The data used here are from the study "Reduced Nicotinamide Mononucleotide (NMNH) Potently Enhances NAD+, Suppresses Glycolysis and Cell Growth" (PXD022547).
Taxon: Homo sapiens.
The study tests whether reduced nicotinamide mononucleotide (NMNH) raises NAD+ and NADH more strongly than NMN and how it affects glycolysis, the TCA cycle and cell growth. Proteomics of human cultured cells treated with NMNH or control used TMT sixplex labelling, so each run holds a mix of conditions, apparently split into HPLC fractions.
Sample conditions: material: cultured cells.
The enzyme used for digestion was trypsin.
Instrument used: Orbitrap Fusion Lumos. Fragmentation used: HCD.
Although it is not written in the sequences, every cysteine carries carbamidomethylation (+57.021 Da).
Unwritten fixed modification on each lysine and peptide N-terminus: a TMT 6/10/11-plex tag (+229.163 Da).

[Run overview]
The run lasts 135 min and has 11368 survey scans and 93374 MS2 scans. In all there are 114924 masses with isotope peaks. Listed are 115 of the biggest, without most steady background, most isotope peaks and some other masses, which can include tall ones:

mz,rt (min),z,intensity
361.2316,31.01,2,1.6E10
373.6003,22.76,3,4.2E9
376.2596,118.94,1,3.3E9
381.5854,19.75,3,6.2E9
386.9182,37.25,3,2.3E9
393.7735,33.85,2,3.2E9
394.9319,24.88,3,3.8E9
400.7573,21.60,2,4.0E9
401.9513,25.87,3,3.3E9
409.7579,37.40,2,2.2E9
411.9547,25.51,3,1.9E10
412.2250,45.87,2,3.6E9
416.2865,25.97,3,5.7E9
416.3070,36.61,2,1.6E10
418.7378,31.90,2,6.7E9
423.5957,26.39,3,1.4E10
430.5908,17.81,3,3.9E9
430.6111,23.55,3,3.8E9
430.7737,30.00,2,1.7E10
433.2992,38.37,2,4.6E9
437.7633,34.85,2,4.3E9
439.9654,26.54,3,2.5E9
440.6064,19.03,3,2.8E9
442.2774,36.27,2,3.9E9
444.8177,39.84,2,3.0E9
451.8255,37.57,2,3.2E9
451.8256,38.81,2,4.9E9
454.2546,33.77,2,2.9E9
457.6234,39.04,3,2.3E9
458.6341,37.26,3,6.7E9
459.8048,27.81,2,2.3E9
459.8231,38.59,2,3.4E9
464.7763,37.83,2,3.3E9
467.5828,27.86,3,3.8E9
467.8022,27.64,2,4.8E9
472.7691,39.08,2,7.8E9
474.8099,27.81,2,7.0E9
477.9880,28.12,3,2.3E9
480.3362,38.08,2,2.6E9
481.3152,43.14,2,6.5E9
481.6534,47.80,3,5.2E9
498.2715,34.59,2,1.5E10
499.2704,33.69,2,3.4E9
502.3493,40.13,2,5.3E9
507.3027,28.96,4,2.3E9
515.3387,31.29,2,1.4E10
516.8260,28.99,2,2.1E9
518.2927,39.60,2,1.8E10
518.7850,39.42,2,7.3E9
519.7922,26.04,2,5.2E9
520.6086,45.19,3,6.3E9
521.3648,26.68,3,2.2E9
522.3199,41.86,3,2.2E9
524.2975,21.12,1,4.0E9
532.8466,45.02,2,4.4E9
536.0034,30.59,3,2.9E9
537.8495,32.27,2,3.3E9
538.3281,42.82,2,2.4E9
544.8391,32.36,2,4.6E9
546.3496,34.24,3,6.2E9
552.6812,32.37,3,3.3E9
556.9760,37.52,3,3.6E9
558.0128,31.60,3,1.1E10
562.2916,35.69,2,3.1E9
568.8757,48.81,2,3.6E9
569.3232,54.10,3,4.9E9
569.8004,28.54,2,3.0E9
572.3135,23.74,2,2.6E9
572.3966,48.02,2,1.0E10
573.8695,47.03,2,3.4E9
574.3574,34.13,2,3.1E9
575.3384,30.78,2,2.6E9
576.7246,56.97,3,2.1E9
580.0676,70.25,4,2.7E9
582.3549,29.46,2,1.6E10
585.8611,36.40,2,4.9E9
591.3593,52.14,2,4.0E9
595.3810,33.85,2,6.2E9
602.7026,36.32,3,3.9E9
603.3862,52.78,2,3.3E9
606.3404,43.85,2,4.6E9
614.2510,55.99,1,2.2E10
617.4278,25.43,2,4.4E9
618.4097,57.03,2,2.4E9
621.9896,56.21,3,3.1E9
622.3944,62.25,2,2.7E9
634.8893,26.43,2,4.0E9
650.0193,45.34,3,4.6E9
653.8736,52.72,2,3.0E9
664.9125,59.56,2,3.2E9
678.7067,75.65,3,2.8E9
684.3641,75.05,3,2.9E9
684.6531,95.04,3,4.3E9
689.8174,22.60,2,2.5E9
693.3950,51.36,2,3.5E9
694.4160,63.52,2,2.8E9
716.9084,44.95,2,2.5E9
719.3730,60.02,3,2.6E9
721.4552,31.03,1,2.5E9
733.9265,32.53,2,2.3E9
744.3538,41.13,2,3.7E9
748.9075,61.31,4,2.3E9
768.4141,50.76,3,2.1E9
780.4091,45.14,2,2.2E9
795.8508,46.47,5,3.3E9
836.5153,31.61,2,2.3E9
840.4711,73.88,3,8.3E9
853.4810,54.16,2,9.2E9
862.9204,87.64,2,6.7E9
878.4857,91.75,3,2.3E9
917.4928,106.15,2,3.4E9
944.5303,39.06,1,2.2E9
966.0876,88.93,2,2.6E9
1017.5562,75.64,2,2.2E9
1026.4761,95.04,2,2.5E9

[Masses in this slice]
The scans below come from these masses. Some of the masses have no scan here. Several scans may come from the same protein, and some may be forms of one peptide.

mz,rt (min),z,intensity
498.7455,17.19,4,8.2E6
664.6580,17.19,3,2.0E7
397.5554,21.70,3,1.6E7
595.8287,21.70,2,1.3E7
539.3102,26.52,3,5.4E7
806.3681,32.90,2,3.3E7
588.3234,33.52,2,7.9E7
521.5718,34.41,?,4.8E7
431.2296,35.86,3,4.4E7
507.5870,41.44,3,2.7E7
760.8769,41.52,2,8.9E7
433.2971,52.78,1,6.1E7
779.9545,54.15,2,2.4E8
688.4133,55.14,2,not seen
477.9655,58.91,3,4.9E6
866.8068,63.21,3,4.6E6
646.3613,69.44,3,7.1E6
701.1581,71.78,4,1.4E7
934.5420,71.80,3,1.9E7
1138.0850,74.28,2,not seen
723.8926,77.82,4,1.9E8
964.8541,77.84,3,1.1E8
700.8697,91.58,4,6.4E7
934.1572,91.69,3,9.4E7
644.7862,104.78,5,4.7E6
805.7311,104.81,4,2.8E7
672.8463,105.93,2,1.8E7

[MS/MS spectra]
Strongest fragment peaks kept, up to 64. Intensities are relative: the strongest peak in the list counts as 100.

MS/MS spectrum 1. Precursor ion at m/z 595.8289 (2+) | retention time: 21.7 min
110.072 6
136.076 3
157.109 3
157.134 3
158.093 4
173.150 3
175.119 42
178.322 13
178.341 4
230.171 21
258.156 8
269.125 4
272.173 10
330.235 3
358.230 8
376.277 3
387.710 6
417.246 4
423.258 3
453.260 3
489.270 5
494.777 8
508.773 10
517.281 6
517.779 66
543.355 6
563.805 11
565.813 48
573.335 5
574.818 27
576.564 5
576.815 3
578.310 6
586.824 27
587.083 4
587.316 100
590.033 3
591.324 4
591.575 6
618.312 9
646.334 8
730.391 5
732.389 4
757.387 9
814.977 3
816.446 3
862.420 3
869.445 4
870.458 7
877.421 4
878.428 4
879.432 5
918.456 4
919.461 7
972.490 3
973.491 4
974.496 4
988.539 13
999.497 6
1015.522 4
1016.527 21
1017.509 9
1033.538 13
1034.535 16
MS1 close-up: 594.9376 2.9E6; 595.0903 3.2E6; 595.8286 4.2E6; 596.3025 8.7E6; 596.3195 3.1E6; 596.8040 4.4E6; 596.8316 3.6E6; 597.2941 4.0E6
Proposed peptide: QMERLER
Assignment confidence: 0.90
Explained peaks: 175.119 [y1], 417.246 [y3], 358.230 [b1], 489.270 [b2], 618.312 [b3], 387.710 [b4++], 508.773 [b6++], 157.109 [y1-H2O], 158.093 [y1-NH3], 757.387 [b4-NH3], 330.235 [a1], 586.824 [precursor-H2O++], 587.316 [precursor-NH3++], 230.171 [intact tag]

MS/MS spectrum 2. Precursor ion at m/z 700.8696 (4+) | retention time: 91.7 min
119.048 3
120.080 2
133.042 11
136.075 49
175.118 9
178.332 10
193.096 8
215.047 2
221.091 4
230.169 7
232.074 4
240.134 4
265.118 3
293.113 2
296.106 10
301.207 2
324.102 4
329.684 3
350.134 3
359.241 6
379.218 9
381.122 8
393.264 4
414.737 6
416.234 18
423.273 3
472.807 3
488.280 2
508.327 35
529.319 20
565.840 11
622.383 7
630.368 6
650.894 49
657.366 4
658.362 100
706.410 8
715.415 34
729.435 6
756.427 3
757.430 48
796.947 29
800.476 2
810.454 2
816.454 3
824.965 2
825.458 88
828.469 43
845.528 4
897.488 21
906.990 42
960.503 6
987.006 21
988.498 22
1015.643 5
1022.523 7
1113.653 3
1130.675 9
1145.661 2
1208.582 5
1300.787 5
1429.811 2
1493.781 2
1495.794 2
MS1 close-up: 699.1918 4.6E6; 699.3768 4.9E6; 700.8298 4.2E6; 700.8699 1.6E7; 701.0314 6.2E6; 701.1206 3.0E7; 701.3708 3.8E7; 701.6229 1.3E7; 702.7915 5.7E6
Proposed peptide: ADIEVACYGYEGIDAVKEALR
Assignment confidence: 0.99
Explained peaks: 175.118 [y1], 359.241 [y3], 488.280 [y4], 423.273 [y5++], 472.807 [y6++], 1015.643 [y7], 508.327 [y7++], 1130.675 [y8], 565.840 [y8++], 622.383 [y9++], 1300.787 [y10], 650.894 [y10++], 1429.811 [y11], 715.415 [y11++], 796.947 [y12++], 825.458 [y13++], 906.990 [y14++], 987.006 [y15++], 1022.523 [y16++], 301.207 [b1], 416.234 [b2], 529.319 [b3], 658.362 [b4], 757.430 [b5], 828.469 [b6], 988.498 [b7], 1208.582 [b9], 1113.653 [y8-NH3], 706.410 [y11-H2O++], 816.454 [y13-H2O++], 810.454 [b6-H2O], 630.368 [a4], 729.435 [a5], 800.476 [a6], 960.503 [a7], 193.096 [internal-YG-CO], 221.091 [internal-YG], 232.074 [internal-AC], 265.118 [internal-YE-CO], 293.113 [internal-YE], 296.106 [internal-CY-CO], 324.102 [internal-CY], 350.134 [internal-GYE], 381.122 [internal-CYG], 133.042 [imm. C(cam)], 136.075 [imm. Y], 230.169 [intact tag]

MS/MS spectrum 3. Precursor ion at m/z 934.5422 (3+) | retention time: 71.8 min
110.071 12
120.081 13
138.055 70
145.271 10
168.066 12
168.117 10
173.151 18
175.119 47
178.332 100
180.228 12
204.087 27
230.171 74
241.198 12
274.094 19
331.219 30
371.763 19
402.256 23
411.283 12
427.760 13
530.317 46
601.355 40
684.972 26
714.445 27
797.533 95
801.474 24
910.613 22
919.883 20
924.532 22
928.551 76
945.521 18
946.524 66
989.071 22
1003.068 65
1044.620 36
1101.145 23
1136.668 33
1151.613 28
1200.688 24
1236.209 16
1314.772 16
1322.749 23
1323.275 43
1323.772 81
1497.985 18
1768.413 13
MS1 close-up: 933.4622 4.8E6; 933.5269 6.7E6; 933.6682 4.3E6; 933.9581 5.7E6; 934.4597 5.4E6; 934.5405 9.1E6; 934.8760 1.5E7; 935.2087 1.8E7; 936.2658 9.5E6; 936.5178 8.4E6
Proposed peptide: TAQALSSGSGSQETKIPISLVLR
Assignment confidence: 0.99
Explained peaks: 175.119 [y1], 797.533 [y7], 910.613 [y8], 684.972 [y10++], 1497.985 [y11], 1044.620 [y18++], 1101.145 [y19++], 1136.668 [y20++], 1200.688 [y21++], 1236.209 [y22++], 331.219 [b1], 402.256 [b2], 530.317 [b3], 601.355 [b4], 714.445 [b5], 801.474 [b6], 945.521 [b8], 946.524 [b15++], 1003.068 [b16++], 928.551 [precursor-H2O+++], 230.171 [intact tag]

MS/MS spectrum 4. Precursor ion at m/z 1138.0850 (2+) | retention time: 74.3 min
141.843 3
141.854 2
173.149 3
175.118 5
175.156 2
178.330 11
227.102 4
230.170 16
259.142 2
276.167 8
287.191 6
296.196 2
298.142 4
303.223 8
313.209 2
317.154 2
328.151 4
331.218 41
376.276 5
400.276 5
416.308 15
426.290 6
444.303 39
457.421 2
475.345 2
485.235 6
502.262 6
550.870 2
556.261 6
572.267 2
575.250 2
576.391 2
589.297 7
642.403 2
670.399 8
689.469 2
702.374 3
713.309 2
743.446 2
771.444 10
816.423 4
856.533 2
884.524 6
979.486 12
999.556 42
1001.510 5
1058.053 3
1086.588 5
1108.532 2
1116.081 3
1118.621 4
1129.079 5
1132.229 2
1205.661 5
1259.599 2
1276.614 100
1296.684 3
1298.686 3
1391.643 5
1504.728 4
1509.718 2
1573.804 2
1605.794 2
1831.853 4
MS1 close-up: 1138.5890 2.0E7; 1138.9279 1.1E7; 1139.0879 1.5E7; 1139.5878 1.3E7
Proposed peptide: TLPETLDPAEYNISPETR
Assignment confidence: 0.99
Explained peaks: 175.118 [y1], 276.167 [y2], 502.262 [y4], 589.297 [y5], 702.374 [y6], 816.423 [y7], 979.486 [y8], 1108.532 [y9], 1276.614 [y11], 1391.643 [y12], 1504.728 [y13], 1605.794 [y14], 1831.853 [y16], 331.218 [b1], 444.303 [b2], 670.399 [b4], 771.444 [b5], 884.524 [b6], 999.556 [b7], 1296.684 [b10], 1573.804 [b12], 259.142 [y2-NH3], 485.235 [y4-NH3], 572.267 [y5-NH3], 1259.599 [y11-NH3], 426.290 [b2-H2O], 303.223 [a1], 416.308 [a2], 642.403 [a4], 743.446 [a5], 856.533 [a6], 1129.079 [precursor-H2O++], 227.102 [internal-PE], 298.142 [internal-PAE], 328.151 [internal-PET], 556.261 [internal-PETLD], 575.250 [internal-PAEYN], 230.170 [intact tag]

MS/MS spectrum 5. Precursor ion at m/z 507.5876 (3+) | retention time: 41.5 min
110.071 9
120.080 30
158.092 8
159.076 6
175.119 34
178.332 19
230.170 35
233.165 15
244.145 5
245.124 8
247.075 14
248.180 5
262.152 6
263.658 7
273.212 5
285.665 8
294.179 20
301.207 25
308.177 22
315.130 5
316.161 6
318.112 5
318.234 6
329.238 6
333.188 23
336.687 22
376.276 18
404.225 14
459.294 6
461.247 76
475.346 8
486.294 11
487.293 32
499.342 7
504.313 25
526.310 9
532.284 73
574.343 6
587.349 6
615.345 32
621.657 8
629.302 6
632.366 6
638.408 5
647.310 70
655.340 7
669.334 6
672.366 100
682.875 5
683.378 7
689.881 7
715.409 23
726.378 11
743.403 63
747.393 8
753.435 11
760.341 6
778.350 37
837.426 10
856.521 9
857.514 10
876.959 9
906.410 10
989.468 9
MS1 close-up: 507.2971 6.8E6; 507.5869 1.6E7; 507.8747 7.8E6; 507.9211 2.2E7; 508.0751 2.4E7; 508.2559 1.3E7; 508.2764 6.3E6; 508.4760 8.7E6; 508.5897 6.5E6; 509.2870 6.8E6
Proposed peptide: AWQGAMDAGAASR
Assignment confidence: 0.99
Explained peaks: 175.119 [y1], 262.152 [y2], 333.188 [y3], 404.225 [y4], 461.247 [y5], 532.284 [y6], 647.310 [y7], 778.350 [y8], 906.410 [y10], 301.207 [b1], 615.345 [b3], 672.366 [b4], 743.403 [b5], 989.468 [b7], 158.092 [y1-NH3], 245.124 [y2-NH3], 316.161 [y3-NH3], 629.302 [y7-H2O], 760.341 [y8-H2O], 655.340 [b4-NH3], 726.378 [b5-NH3], 273.212 [a1], 459.294 [a2], 587.349 [a3], 715.409 [a5], 159.076 [internal-AS], 247.075 [internal-MD], 315.130 [internal-DAGA], 318.112 [internal-AMD], 230.170 [intact tag]

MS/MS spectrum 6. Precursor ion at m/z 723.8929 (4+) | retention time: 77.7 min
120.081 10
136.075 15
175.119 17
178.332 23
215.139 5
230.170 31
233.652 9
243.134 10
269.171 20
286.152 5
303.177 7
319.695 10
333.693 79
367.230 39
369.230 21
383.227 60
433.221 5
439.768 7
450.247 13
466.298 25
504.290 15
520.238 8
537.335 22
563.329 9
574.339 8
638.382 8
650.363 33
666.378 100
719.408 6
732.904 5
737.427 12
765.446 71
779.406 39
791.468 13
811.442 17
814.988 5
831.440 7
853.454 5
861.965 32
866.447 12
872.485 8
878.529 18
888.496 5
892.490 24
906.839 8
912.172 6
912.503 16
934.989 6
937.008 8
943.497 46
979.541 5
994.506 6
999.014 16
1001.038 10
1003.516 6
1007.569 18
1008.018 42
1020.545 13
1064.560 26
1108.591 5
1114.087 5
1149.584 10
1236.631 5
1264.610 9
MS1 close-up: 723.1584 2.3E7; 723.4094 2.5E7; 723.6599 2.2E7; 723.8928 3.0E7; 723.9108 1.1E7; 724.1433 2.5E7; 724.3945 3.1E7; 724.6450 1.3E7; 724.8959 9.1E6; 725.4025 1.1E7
Proposed peptide: HVAEVLEYTKDEQLESLFQR
Assignment confidence: 0.99
Explained peaks: 175.119 [y1], 303.177 [y2], 450.247 [y3], 563.329 [y4], 650.363 [y5], 779.406 [y6], 892.490 [y7], 1020.545 [y8], 1149.584 [y9], 1264.610 [y10], 811.442 [y11++], 861.965 [y12++], 943.497 [y13++], 1008.018 [y14++], 1064.560 [y15++], 1114.087 [y16++], 367.230 [b1], 466.298 [b2], 233.652 [b2++], 537.335 [b3], 269.171 [b3++], 666.378 [b4], 333.693 [b4++], 765.446 [b5], 383.227 [b5++], 878.529 [b6], 439.768 [b6++], 1007.569 [b7], 504.290 [b7++], 872.485 [b11++], 937.008 [b12++], 1001.038 [b13++], 286.152 [y2-NH3], 433.221 [y3-NH3], 1003.516 [y8-NH3], 853.454 [y12-NH3++], 934.989 [y13-NH3++], 999.014 [y14-H2O++], 638.382 [a4], 215.139 [internal-LE-CO], 243.134 [internal-LE], 574.339 [internal-TKD], 120.081 [imm. F], 136.075 [imm. Y], 230.170 [intact tag]

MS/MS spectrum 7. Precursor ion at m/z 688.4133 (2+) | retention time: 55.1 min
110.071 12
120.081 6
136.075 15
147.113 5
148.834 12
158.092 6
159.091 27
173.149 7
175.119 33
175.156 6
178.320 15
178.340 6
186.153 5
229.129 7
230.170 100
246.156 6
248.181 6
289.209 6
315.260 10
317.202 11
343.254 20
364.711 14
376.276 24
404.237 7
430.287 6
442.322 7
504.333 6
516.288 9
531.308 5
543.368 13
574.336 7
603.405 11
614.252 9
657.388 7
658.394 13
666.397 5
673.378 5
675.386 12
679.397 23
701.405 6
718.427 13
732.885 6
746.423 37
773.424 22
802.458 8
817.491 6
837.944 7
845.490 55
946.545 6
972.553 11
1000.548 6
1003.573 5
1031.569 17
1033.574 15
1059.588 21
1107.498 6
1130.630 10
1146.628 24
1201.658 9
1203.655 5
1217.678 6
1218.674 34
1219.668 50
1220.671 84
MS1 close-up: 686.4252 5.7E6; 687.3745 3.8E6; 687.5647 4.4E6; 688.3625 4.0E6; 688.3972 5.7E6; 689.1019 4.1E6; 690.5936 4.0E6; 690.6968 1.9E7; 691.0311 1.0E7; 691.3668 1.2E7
Proposed peptide: LSLDDVQK
Assignment confidence: 0.99
Explained peaks: 376.276 [y1], 504.333 [y2], 603.405 [y3], 718.427 [y4], 946.545 [y6], 1033.574 [y7], 343.254 [b1], 430.287 [b2], 543.368 [b3], 658.394 [b4], 773.424 [b5], 1000.548 [b7], 701.405 [y4-NH3], 315.260 [a1], 972.553 [a7], 679.397 [precursor-H2O++], 230.170 [intact tag]
Further peaks fit a co-eluting peptide: SSGLTAVWVAR (2+), giving 175.119 [y1], 246.156 [y2], 404.237 [b2], 574.336 [b4], 675.386 [b5], 746.423 [b6], 802.458 [y7], 845.490 [b7], 1031.569 [b8], 1059.588 [y10]

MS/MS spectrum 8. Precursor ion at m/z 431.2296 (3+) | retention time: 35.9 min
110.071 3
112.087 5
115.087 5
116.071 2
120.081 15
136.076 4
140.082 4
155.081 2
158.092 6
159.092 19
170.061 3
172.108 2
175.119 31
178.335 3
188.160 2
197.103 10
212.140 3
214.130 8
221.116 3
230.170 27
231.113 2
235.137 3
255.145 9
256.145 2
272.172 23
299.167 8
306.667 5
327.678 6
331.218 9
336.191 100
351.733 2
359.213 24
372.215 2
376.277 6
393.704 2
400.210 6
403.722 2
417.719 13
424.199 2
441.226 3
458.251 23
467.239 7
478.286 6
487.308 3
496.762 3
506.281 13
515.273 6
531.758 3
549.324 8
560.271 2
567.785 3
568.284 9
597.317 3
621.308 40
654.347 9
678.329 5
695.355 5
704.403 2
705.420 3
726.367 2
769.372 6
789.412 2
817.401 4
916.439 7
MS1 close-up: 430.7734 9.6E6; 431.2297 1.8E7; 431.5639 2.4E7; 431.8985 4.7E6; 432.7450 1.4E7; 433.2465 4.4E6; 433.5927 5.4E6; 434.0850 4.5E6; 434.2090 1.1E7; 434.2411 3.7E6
Proposed peptide: EFDGRWPR
Assignment confidence: 0.99
Explained peaks: 175.119 [y1], 272.172 [y2], 458.251 [y3], 336.191 [y5++], 393.704 [y6++], 467.239 [y7++], 359.213 [b1], 506.281 [b2], 621.308 [b3], 678.329 [b4], 417.719 [b5++], 158.092 [y1-NH3], 255.145 [y2-NH3], 441.226 [y3-NH3], 221.116 [y3-NH3++], 299.167 [y4-NH3++], 654.347 [y5-NH3], 327.678 [y5-NH3++], 769.372 [y6-NH3], 916.439 [y7-NH3], 817.401 [b5-NH3], 331.218 [a1], 478.286 [a2], 214.130 [internal-GR], 400.210 [internal-GRW], 112.087 [imm. R-NH3], 120.081 [imm. F], 159.092 [imm. W], 230.170 [intact tag]

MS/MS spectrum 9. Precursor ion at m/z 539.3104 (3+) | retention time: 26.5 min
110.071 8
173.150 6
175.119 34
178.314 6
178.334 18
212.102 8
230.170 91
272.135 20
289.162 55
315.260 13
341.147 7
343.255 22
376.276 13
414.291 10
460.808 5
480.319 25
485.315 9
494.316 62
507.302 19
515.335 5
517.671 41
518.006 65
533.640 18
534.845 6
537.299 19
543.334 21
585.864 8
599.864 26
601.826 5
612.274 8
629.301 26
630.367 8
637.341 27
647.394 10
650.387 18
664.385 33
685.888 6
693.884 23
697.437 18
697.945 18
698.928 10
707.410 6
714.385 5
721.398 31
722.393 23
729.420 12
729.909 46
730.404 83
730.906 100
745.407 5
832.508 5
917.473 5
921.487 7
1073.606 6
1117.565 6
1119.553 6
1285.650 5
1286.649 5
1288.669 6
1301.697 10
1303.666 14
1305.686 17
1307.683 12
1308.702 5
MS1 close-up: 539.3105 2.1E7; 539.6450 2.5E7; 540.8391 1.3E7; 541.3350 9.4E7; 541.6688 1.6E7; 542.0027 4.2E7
Proposed peptide: LAESKPNENR
Assignment confidence: 0.99
Explained peaks: 175.119 [y1], 289.162 [y2], 629.301 [y5], 537.299 [y7++], 601.826 [y8++], 637.341 [y9++], 343.255 [b1], 414.291 [b2], 543.334 [b3], 630.367 [b4], 494.316 [b5++], 599.864 [b7++], 664.385 [b8++], 272.135 [y2-NH3], 612.274 [y5-NH3], 485.315 [b5-H2O++], 315.260 [a1], 515.335 [a3], 533.640 [precursor-NH3+++], 341.147 [internal-PNE], 230.170 [intact tag]

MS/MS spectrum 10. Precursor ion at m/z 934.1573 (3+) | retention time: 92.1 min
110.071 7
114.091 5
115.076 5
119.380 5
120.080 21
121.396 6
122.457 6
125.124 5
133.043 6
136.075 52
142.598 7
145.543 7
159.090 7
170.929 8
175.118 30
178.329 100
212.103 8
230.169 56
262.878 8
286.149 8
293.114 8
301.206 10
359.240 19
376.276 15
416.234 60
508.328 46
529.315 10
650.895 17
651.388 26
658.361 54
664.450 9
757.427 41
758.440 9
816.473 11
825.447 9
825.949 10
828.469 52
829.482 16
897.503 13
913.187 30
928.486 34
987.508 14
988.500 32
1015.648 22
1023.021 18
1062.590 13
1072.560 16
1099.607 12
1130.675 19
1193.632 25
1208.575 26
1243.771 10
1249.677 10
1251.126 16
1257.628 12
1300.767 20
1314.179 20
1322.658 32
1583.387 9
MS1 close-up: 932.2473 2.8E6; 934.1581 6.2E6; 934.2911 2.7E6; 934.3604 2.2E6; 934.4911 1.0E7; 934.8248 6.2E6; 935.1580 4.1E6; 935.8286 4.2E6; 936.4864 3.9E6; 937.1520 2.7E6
The same neutral mass as scan 2, in a different charge state and at about the same time. The peaks in common include scan 2's y1, y3, y7, y7++, y8, y10, y10++ and y13++.
Proposed peptide: ADIEVACYGYEGIDAVKEALR
Assignment confidence: 0.99
Explained peaks: 175.118 [y1], 359.240 [y3], 1015.648 [y7], 508.328 [y7++], 1130.675 [y8], 1243.771 [y9], 1300.767 [y10], 650.895 [y10++], 825.447 [y13++], 301.206 [b1], 416.234 [b2], 529.315 [b3], 658.361 [b4], 757.427 [b5], 828.469 [b6], 988.500 [b7], 1208.575 [b9], 928.486 [precursor-NH3+++], 293.114 [internal-YE], 133.043 [imm. C(cam)], 136.075 [imm. Y], 230.169 [intact tag], 825.949 [y13++ 13C]

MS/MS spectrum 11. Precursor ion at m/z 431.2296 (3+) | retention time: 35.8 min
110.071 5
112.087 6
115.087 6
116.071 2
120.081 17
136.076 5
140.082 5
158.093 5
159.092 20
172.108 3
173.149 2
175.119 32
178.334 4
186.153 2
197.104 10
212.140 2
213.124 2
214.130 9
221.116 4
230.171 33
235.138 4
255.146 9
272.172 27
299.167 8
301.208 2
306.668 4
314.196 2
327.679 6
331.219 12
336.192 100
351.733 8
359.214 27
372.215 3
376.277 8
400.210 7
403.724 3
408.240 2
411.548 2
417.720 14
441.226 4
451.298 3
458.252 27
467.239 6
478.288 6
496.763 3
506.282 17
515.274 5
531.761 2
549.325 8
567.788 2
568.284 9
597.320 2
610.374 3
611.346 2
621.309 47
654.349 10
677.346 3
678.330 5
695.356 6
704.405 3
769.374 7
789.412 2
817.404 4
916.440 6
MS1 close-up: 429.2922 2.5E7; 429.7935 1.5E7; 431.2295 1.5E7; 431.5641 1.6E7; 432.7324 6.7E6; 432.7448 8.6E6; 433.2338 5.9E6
The same precursor as scan 8 and at about the same time. Recurring here: that scan's b3, b4, b5++, y1, y2, y3, y5++ and y7++.
Proposed peptide: EFDGRWPR
Assignment confidence: 0.99
Explained peaks: 175.119 [y1], 272.172 [y2], 458.252 [y3], 336.192 [y5++], 467.239 [y7++], 359.214 [b1], 506.282 [b2], 621.309 [b3], 678.330 [b4], 417.720 [b5++], 158.093 [y1-NH3], 255.146 [y2-NH3], 441.226 [y3-NH3], 221.116 [y3-NH3++], 299.167 [y4-NH3++], 654.349 [y5-NH3], 327.679 [y5-NH3++], 769.374 [y6-NH3], 916.440 [y7-NH3], 817.404 [b5-NH3], 331.219 [a1], 478.288 [a2], 214.130 [internal-GR], 400.210 [internal-GRW], 112.087 [imm. R-NH3], 120.081 [imm. F], 159.092 [imm. W], 230.171 [intact tag]

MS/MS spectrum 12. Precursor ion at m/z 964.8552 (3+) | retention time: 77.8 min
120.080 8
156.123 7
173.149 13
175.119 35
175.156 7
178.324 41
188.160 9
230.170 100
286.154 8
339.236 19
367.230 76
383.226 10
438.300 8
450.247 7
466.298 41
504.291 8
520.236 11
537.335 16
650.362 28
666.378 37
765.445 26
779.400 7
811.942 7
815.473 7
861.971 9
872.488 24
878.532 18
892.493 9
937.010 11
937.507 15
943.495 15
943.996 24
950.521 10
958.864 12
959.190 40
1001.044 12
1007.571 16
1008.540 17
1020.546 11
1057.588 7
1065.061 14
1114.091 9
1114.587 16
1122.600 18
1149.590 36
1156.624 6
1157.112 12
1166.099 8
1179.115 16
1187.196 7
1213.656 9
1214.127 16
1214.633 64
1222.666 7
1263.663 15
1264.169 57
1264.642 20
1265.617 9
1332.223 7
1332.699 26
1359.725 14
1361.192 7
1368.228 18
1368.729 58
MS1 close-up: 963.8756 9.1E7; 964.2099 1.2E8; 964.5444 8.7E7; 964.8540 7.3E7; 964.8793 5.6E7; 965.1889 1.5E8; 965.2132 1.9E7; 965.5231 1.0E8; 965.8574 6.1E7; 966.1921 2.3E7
The same neutral mass as scan 6, in a different charge state and at about the same time. Recurring here: scan 6's y5, y6, y7, y8, y9, y12++, y13++ and y16++.
Proposed peptide: HVAEVLEYTKDEQLESLFQR
Assignment confidence: 0.99
Explained peaks: 175.119 [y1], 450.247 [y3], 650.362 [y5], 779.400 [y6], 892.493 [y7], 1020.546 [y8], 1149.590 [y9], 861.971 [y12++], 943.495 [y13++], 1114.091 [y16++], 1214.127 [y18++], 1263.663 [y19++], 367.230 [b1], 466.298 [b2], 537.335 [b3], 666.378 [b4], 765.445 [b5], 383.226 [b5++], 878.532 [b6], 1007.571 [b7], 504.291 [b7++], 872.488 [b11++], 937.010 [b12++], 1001.044 [b13++], 1057.588 [b14++], 1359.725 [b19++], 286.154 [y2-NH3], 1156.624 [b16-H2O++], 1157.112 [b16-NH3++], 1213.656 [b17-NH3++], 339.236 [a1], 438.300 [a2], 958.864 [precursor-H2O+++], 959.190 [precursor-NH3+++], 120.080 [imm. F], 230.170 [intact tag], 937.507 [b12++ 13C], 943.996 [y13++ 13C], 1114.587 [y16++ 13C]

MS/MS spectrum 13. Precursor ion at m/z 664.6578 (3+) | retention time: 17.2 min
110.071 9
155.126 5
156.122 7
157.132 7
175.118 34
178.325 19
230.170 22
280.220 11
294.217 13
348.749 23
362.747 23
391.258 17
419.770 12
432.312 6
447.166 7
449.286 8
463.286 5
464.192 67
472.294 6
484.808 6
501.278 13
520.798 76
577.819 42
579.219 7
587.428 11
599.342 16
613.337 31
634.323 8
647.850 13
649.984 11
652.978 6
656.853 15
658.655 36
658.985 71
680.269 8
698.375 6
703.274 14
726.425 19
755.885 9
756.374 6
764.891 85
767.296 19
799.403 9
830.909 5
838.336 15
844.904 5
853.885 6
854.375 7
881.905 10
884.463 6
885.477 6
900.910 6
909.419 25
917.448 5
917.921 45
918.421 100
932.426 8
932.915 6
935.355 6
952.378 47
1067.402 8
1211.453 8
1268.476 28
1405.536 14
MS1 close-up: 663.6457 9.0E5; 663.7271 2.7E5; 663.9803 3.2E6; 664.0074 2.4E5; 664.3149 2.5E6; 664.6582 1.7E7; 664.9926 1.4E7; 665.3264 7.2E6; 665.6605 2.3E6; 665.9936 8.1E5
Proposed peptide: KHGGSDNASTDCER
Assignment confidence: 0.99
Explained peaks: 175.118 [y1], 464.192 [y3], 579.219 [y4], 680.269 [y5], 767.296 [y6], 838.336 [y7], 952.378 [y8], 1067.402 [y9], 1211.453 [y11], 1268.476 [y12], 1405.536 [y13], 703.274 [y13++], 587.428 [b1], 294.217 [b1++], 362.747 [b2++], 391.258 [b3++], 419.770 [b4++], 463.286 [b5++], 520.798 [b6++], 577.819 [b7++], 613.337 [b8++], 656.853 [b9++], 764.891 [b11++], 844.904 [b12++], 909.419 [b13++], 447.166 [y3-NH3], 935.355 [y8-NH3], 647.850 [b9-H2O++], 698.375 [b10-H2O++], 755.885 [b11-H2O++], 756.374 [b11-NH3++], 900.910 [b13-NH3++], 658.655 [precursor-H2O+++], 658.985 [precursor-NH3+++], 110.071 [imm. H], 230.170 [intact tag]

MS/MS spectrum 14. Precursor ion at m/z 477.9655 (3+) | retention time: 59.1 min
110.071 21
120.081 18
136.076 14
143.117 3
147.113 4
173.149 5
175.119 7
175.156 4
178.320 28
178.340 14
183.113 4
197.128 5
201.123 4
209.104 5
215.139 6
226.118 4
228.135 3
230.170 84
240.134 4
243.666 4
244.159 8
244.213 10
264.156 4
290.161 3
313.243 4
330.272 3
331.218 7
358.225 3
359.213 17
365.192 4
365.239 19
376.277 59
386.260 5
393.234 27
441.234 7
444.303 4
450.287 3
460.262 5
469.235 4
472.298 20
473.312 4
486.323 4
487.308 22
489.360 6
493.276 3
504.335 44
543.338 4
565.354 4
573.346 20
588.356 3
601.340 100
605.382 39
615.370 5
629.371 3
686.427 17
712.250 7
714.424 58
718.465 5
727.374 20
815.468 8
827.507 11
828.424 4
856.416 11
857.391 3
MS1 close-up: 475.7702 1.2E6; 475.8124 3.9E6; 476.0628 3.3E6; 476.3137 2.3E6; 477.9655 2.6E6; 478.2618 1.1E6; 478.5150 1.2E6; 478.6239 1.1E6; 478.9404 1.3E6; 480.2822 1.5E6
Proposed peptide: EIEILTQK
Assignment confidence: 0.99
Explained peaks: 376.277 [y1], 504.335 [y2], 605.382 [y3], 718.465 [y4], 359.213 [b1], 472.298 [b2], 601.340 [b3], 714.424 [b4], 827.507 [b5], 486.323 [y2-H2O], 487.308 [y2-NH3], 244.159 [y2-NH3++], 588.356 [y3-NH3], 331.218 [a1], 444.303 [a2], 573.346 [a3], 686.427 [a4], 197.128 [internal-LT-H2O], 215.139 [internal-LT], 230.170 [intact tag]

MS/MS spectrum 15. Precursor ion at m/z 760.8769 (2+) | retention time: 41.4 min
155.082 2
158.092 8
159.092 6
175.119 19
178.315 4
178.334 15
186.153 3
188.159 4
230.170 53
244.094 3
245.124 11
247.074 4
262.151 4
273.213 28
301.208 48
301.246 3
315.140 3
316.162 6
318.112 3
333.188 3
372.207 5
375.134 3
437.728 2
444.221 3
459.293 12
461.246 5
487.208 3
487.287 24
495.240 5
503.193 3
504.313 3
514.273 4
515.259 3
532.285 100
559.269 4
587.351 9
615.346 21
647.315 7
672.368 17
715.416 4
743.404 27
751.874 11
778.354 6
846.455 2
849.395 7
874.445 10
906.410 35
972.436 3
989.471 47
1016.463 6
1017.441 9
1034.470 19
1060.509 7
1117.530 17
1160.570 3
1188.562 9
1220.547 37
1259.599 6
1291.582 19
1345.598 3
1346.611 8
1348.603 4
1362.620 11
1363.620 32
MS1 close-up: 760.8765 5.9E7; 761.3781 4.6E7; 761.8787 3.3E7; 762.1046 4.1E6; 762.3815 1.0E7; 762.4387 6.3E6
Same neutral mass as scan 5, in a different charge state and at about the same time. The peaks in common include scan 5's y1, y2, y3, y5, y6, y7, y8 and y10.
Proposed peptide: AWQGAMDAGAASR
Assignment confidence: 0.99
Explained peaks: 175.119 [y1], 262.151 [y2], 333.188 [y3], 461.246 [y5], 532.285 [y6], 647.315 [y7], 778.354 [y8], 849.395 [y9], 906.410 [y10], 1034.470 [y11], 1220.547 [y12], 301.208 [b1], 487.287 [b2], 615.346 [b3], 672.368 [b4], 743.404 [b5], 874.445 [b6], 989.471 [b7], 1060.509 [b8], 1117.530 [b9], 1188.562 [b10], 1259.599 [b11], 158.092 [y1-NH3], 245.124 [y2-NH3], 316.162 [y3-NH3], 444.221 [y5-NH3], 514.273 [y6-H2O], 515.259 [y6-NH3], 1016.463 [y11-H2O], 1017.441 [y11-NH3], 972.436 [b7-NH3], 273.213 [a1], 459.293 [a2], 587.351 [a3], 846.455 [a6], 1160.570 [a10], 751.874 [precursor-H2O++], 244.094 [internal-DAG], 247.074 [internal-MD], 318.112 [internal-AMD], 375.134 [internal-GAMD], 159.092 [imm. W], 230.170 [intact tag]

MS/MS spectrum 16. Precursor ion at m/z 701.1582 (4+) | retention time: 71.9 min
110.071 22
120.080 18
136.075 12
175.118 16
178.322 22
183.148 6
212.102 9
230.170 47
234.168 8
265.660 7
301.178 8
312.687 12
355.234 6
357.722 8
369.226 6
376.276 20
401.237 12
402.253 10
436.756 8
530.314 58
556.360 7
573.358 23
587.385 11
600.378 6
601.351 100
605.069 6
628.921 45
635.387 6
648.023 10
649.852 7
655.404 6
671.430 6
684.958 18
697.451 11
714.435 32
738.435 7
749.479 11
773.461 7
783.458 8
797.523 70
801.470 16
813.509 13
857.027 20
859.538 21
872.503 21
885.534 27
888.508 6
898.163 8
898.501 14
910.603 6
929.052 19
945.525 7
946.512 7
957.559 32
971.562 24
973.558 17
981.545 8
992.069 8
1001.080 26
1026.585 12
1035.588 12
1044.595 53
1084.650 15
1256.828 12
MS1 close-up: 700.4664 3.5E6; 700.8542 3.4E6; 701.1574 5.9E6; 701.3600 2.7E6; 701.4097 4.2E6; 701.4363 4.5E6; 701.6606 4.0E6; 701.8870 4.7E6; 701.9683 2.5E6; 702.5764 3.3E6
Same neutral mass as scan 3, in a different charge state and at about the same time. The peaks in common include scan 3's b5, b6, b8, b15++, y1, y7, y8 and y10++.
Proposed peptide: TAQALSSGSGSQETKIPISLVLR
Assignment confidence: 0.99
Explained peaks: 175.118 [y1], 587.385 [y5], 797.523 [y7], 910.603 [y8], 684.958 [y10++], 749.479 [y11++], 813.509 [y12++], 857.027 [y13++], 885.534 [y14++], 929.052 [y15++], 957.559 [y16++], 1001.080 [y17++], 1044.595 [y18++], 402.253 [b2], 530.314 [b3], 601.351 [b4], 714.435 [b5], 801.470 [b6], 888.508 [b7], 945.525 [b8], 946.512 [b15++], 992.069 [y17-H2O++], 1035.588 [y18-H2O++], 783.458 [b6-H2O], 573.358 [a4], 230.170 [intact tag]
Further peaks fit a co-eluting peptide: GVTIASGGVLPNIHPELLAKK (4+), giving 376.276 [y1], 671.430 [b5], 872.503 [b8], 1084.650 [b10], 1256.828 [y7]

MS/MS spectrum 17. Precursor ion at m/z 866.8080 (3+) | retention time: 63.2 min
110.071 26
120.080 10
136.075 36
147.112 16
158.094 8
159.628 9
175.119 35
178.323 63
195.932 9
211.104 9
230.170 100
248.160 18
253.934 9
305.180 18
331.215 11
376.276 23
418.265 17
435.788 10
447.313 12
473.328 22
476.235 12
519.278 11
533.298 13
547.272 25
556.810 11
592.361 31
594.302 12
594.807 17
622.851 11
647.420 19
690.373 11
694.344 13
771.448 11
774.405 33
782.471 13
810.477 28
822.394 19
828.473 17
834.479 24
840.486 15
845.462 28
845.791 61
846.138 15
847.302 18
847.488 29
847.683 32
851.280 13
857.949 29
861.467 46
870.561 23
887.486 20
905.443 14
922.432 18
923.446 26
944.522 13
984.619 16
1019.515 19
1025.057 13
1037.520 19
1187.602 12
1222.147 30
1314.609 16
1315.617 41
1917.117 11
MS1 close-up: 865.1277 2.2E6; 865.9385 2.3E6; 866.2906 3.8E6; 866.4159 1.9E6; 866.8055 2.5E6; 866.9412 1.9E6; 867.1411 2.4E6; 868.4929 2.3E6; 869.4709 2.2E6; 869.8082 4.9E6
Proposed peptide: DMALNIGNEIDAQNPQIKR
Assignment confidence: 0.99
Explained peaks: 175.119 [y1], 870.561 [y5], 435.788 [y5++], 984.619 [y6], 592.361 [y8++], 476.235 [b2], 547.272 [b3], 774.405 [b5], 887.486 [b6], 944.522 [b7], 1187.602 [b9], 158.094 [y1-NH3], 519.278 [a3], 230.170 [intact tag]

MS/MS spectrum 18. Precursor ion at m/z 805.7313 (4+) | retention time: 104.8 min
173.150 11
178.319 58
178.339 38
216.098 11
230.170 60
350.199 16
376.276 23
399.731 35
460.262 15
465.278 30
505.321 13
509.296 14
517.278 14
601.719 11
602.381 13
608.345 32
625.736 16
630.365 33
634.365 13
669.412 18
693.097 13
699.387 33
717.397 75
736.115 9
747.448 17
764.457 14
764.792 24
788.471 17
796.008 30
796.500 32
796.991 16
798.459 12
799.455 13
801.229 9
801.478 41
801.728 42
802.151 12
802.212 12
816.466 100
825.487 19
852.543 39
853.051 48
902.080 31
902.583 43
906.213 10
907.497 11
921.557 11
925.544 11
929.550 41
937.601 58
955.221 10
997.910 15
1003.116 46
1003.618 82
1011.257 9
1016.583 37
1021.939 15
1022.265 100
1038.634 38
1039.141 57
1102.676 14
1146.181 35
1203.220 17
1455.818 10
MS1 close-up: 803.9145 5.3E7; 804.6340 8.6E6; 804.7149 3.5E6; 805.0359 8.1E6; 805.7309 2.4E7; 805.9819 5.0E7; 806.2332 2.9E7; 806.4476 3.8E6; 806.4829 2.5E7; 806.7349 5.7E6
Proposed peptide: TEGLSVLSQAMAVIKEKIEEK
Assignment confidence: 0.99
Explained peaks: 376.276 [y1], 505.321 [y2], 634.365 [y3], 747.448 [y4], 796.008 [y7++], 852.543 [y8++], 902.080 [y9++], 601.719 [y9+++], 937.601 [y10++], 1003.116 [y11++], 1038.634 [y12++], 1102.676 [y13++], 1146.181 [y14++], 764.457 [y14+++], 802.151 [y15+++], 460.262 [b2], 517.278 [b3], 630.365 [b4], 717.397 [b5], 816.466 [b6], 929.550 [b7], 1016.583 [b8], 699.387 [b5-H2O], 798.459 [b6-H2O], 788.471 [a6], 801.229 [precursor-H2O++++], 801.478 [precursor-NH3++++], 216.098 [internal-SQ], 230.170 [intact tag], 764.792 [y14+++ 13C], 801.728 [precursor-NH3++++ 13C], 853.051 [y8++ 13C], 902.583 [y9++ 13C], 1003.618 [y11++ 13C], 1039.141 [y12++ 13C]

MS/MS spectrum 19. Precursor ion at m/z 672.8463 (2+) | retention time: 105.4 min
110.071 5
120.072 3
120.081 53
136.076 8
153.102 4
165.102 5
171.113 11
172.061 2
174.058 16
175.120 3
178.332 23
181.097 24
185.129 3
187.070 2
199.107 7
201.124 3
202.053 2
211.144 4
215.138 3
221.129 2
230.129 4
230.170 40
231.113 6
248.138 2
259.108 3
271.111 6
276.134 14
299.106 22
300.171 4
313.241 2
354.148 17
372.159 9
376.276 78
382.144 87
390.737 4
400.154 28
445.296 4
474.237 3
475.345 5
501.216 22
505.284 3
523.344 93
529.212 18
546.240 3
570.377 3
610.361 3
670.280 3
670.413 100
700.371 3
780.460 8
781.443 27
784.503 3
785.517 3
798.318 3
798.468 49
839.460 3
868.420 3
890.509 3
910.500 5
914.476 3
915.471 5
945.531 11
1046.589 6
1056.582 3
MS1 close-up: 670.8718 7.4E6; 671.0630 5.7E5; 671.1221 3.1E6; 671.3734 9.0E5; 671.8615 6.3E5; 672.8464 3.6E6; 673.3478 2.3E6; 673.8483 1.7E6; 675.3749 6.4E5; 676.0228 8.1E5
Proposed peptide: none found

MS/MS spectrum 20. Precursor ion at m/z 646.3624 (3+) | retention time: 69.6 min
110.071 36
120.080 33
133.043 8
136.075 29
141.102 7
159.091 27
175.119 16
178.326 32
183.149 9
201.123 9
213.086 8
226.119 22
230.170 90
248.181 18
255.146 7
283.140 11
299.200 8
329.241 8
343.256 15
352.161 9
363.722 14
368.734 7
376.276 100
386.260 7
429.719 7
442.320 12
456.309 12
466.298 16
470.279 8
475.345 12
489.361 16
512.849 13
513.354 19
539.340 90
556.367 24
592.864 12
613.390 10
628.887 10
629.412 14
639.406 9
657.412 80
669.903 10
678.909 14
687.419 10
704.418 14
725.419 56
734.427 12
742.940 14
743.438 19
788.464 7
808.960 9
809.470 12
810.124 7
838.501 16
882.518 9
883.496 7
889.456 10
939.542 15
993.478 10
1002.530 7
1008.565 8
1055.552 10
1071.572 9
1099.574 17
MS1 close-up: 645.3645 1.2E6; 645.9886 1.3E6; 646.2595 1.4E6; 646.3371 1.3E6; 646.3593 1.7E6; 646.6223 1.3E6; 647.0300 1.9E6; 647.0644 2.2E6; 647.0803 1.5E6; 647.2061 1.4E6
Proposed peptide: IVNTPQGCLWYK
Assignment confidence: 0.99
Explained peaks: 376.276 [y1], 539.340 [y2], 725.419 [y3], 838.501 [y4], 1055.552 [y6], 343.256 [b1], 442.320 [b2], 556.367 [b3], 657.412 [b4], 882.518 [b6], 939.542 [b7], 1099.574 [b8], 639.406 [b4-H2O], 226.119 [internal-PQ], 283.140 [internal-PQG], 133.043 [imm. C(cam)], 136.075 [imm. Y], 159.091 [imm. W], 230.170 [intact tag]

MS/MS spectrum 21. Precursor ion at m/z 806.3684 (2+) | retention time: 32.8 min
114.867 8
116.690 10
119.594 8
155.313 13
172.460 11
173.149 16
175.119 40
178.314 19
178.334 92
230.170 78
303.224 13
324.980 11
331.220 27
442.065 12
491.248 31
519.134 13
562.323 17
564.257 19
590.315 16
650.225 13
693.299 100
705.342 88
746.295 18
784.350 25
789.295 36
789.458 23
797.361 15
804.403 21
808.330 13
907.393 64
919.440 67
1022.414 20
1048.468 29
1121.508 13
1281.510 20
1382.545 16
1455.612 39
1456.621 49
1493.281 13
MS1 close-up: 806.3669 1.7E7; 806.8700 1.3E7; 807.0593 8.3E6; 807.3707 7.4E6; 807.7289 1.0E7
Proposed peptide: TCVDVDECATGR
Assignment confidence: 0.99
Explained peaks: 175.119 [y1], 564.257 [y5], 693.299 [y6], 808.330 [y7], 907.393 [y8], 1022.414 [y9], 1121.508 [y10], 1281.510 [y11], 331.220 [b1], 491.248 [b2], 590.315 [b3], 705.342 [b4], 804.403 [b5], 919.440 [b6], 1048.468 [b7], 303.224 [a1], 562.323 [a3], 797.361 [precursor-H2O++], 230.170 [intact tag]

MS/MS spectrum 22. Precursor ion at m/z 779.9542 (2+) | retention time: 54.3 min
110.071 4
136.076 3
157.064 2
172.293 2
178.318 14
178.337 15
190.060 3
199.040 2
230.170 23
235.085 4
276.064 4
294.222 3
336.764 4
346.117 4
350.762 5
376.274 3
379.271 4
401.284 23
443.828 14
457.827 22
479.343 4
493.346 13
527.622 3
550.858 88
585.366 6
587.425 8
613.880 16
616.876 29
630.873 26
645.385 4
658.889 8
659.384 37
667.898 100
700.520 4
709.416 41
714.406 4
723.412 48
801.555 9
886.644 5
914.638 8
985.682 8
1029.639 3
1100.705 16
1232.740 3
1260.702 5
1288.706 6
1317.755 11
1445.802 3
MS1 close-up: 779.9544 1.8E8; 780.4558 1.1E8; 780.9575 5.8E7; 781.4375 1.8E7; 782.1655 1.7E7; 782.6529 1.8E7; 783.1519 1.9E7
Proposed peptide: unidentified

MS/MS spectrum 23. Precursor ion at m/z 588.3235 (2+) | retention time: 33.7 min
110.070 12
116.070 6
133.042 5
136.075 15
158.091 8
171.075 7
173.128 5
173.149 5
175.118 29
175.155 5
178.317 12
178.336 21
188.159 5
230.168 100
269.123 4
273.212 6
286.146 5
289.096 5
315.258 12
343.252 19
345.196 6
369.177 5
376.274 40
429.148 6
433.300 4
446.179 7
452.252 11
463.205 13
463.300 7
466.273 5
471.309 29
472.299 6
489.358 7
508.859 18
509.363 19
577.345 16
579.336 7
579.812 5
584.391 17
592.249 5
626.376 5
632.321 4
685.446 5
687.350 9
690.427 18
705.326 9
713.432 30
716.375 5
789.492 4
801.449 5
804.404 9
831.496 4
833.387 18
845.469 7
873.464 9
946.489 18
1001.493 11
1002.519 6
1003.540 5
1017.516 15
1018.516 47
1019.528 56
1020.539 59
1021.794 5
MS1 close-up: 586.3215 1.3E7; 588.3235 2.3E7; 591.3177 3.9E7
Proposed peptide: LQLECQR
Assignment confidence: 0.99
Explained peaks: 175.118 [y1], 463.205 [y3], 592.249 [y4], 705.326 [y5], 833.387 [y6], 343.252 [b1], 471.309 [b2], 584.391 [b3], 713.432 [b4], 873.464 [b5], 158.091 [y1-NH3], 286.146 [y2-NH3], 446.179 [y3-NH3], 315.258 [a1], 845.469 [a5], 579.812 [precursor-NH3++], 133.042 [imm. C(cam)], 230.168 [intact tag]

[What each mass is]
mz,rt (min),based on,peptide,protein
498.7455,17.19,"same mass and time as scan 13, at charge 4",KHGGSDNASTDCER,NRDC
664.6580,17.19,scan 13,KHGGSDNASTDCER,NRDC
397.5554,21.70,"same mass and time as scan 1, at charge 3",QMERLER,EIF2S1
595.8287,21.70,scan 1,QMERLER,EIF2S1
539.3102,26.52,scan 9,LAESKPNENR,NIPBL
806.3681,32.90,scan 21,TCVDVDECATGR,NPNT
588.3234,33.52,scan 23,LQLECQR,SAFB2
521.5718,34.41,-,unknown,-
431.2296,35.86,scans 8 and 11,EFDGRWPR,NPNT
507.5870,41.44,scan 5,AWQGAMDAGAASR,SAFB2
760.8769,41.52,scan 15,AWQGAMDAGAASR,SAFB2
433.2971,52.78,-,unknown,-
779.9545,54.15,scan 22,unknown,-
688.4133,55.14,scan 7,LSLDDVQK,NIPBL
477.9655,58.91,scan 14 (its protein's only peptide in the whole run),EIEILTQK,GOLGA4 (rests on one peptide)
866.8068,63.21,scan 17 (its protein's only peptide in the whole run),DMALNIGNEIDAQNPQIKR,SNAP23 (rests on one peptide)
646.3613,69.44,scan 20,IVNTPQGCLWYK,NRDC
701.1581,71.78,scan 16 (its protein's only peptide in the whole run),TAQALSSGSGSQETKIPISLVLR,OXSR1 (rests on one peptide)
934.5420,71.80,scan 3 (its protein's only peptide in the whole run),TAQALSSGSGSQETKIPISLVLR,OXSR1 (rests on one peptide)
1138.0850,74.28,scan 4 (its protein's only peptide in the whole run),TLPETLDPAEYNISPETR,NDUFB4 (rests on one peptide)
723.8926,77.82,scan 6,HVAEVLEYTKDEQLESLFQR,EIF2S1
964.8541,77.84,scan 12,HVAEVLEYTKDEQLESLFQR,EIF2S1
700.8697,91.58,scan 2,ADIEVACYGYEGIDAVKEALR,EIF2S1
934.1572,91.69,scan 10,ADIEVACYGYEGIDAVKEALR,EIF2S1
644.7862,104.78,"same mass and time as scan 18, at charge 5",TEGLSVLSQAMAVIKEKIEEK,EIF2S1
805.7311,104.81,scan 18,TEGLSVLSQAMAVIKEKIEEK,EIF2S1
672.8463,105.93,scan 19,unknown,-

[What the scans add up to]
- Scans 1, 2, 6, 10, 12 and 18: 4 peptides of Eukaryotic translation initiation factor 2 subunit 1 (EIF2S1, P05198). These scans cover residues 114-133, 193-213, 245-265 and 289-295 of its 315 residues.
- Scans 5, 15 and 23: 2 peptides of Scaffold attachment factor B2 (SAFB2, Q14151). These scans cover residues 668-674 and 861-873 of its 953 residues.
- Scans 7 and 9: 2 peptides of Nipped-B-like protein (NIPBL, Q6KC79). These scans cover residues 620-629 and 1008-1015 of its 2804 residues.
- Scans 8, 11 and 21: 2 peptides of Nephronectin (NPNT, Q6UXI9). These scans cover residues 20-27 and 166-177 of its 565 residues.
- Scans 13 and 20: 2 peptides of Nardilysin (NRDC, O43847). These scans cover residues 258-271 and 683-694 of its 1151 residues.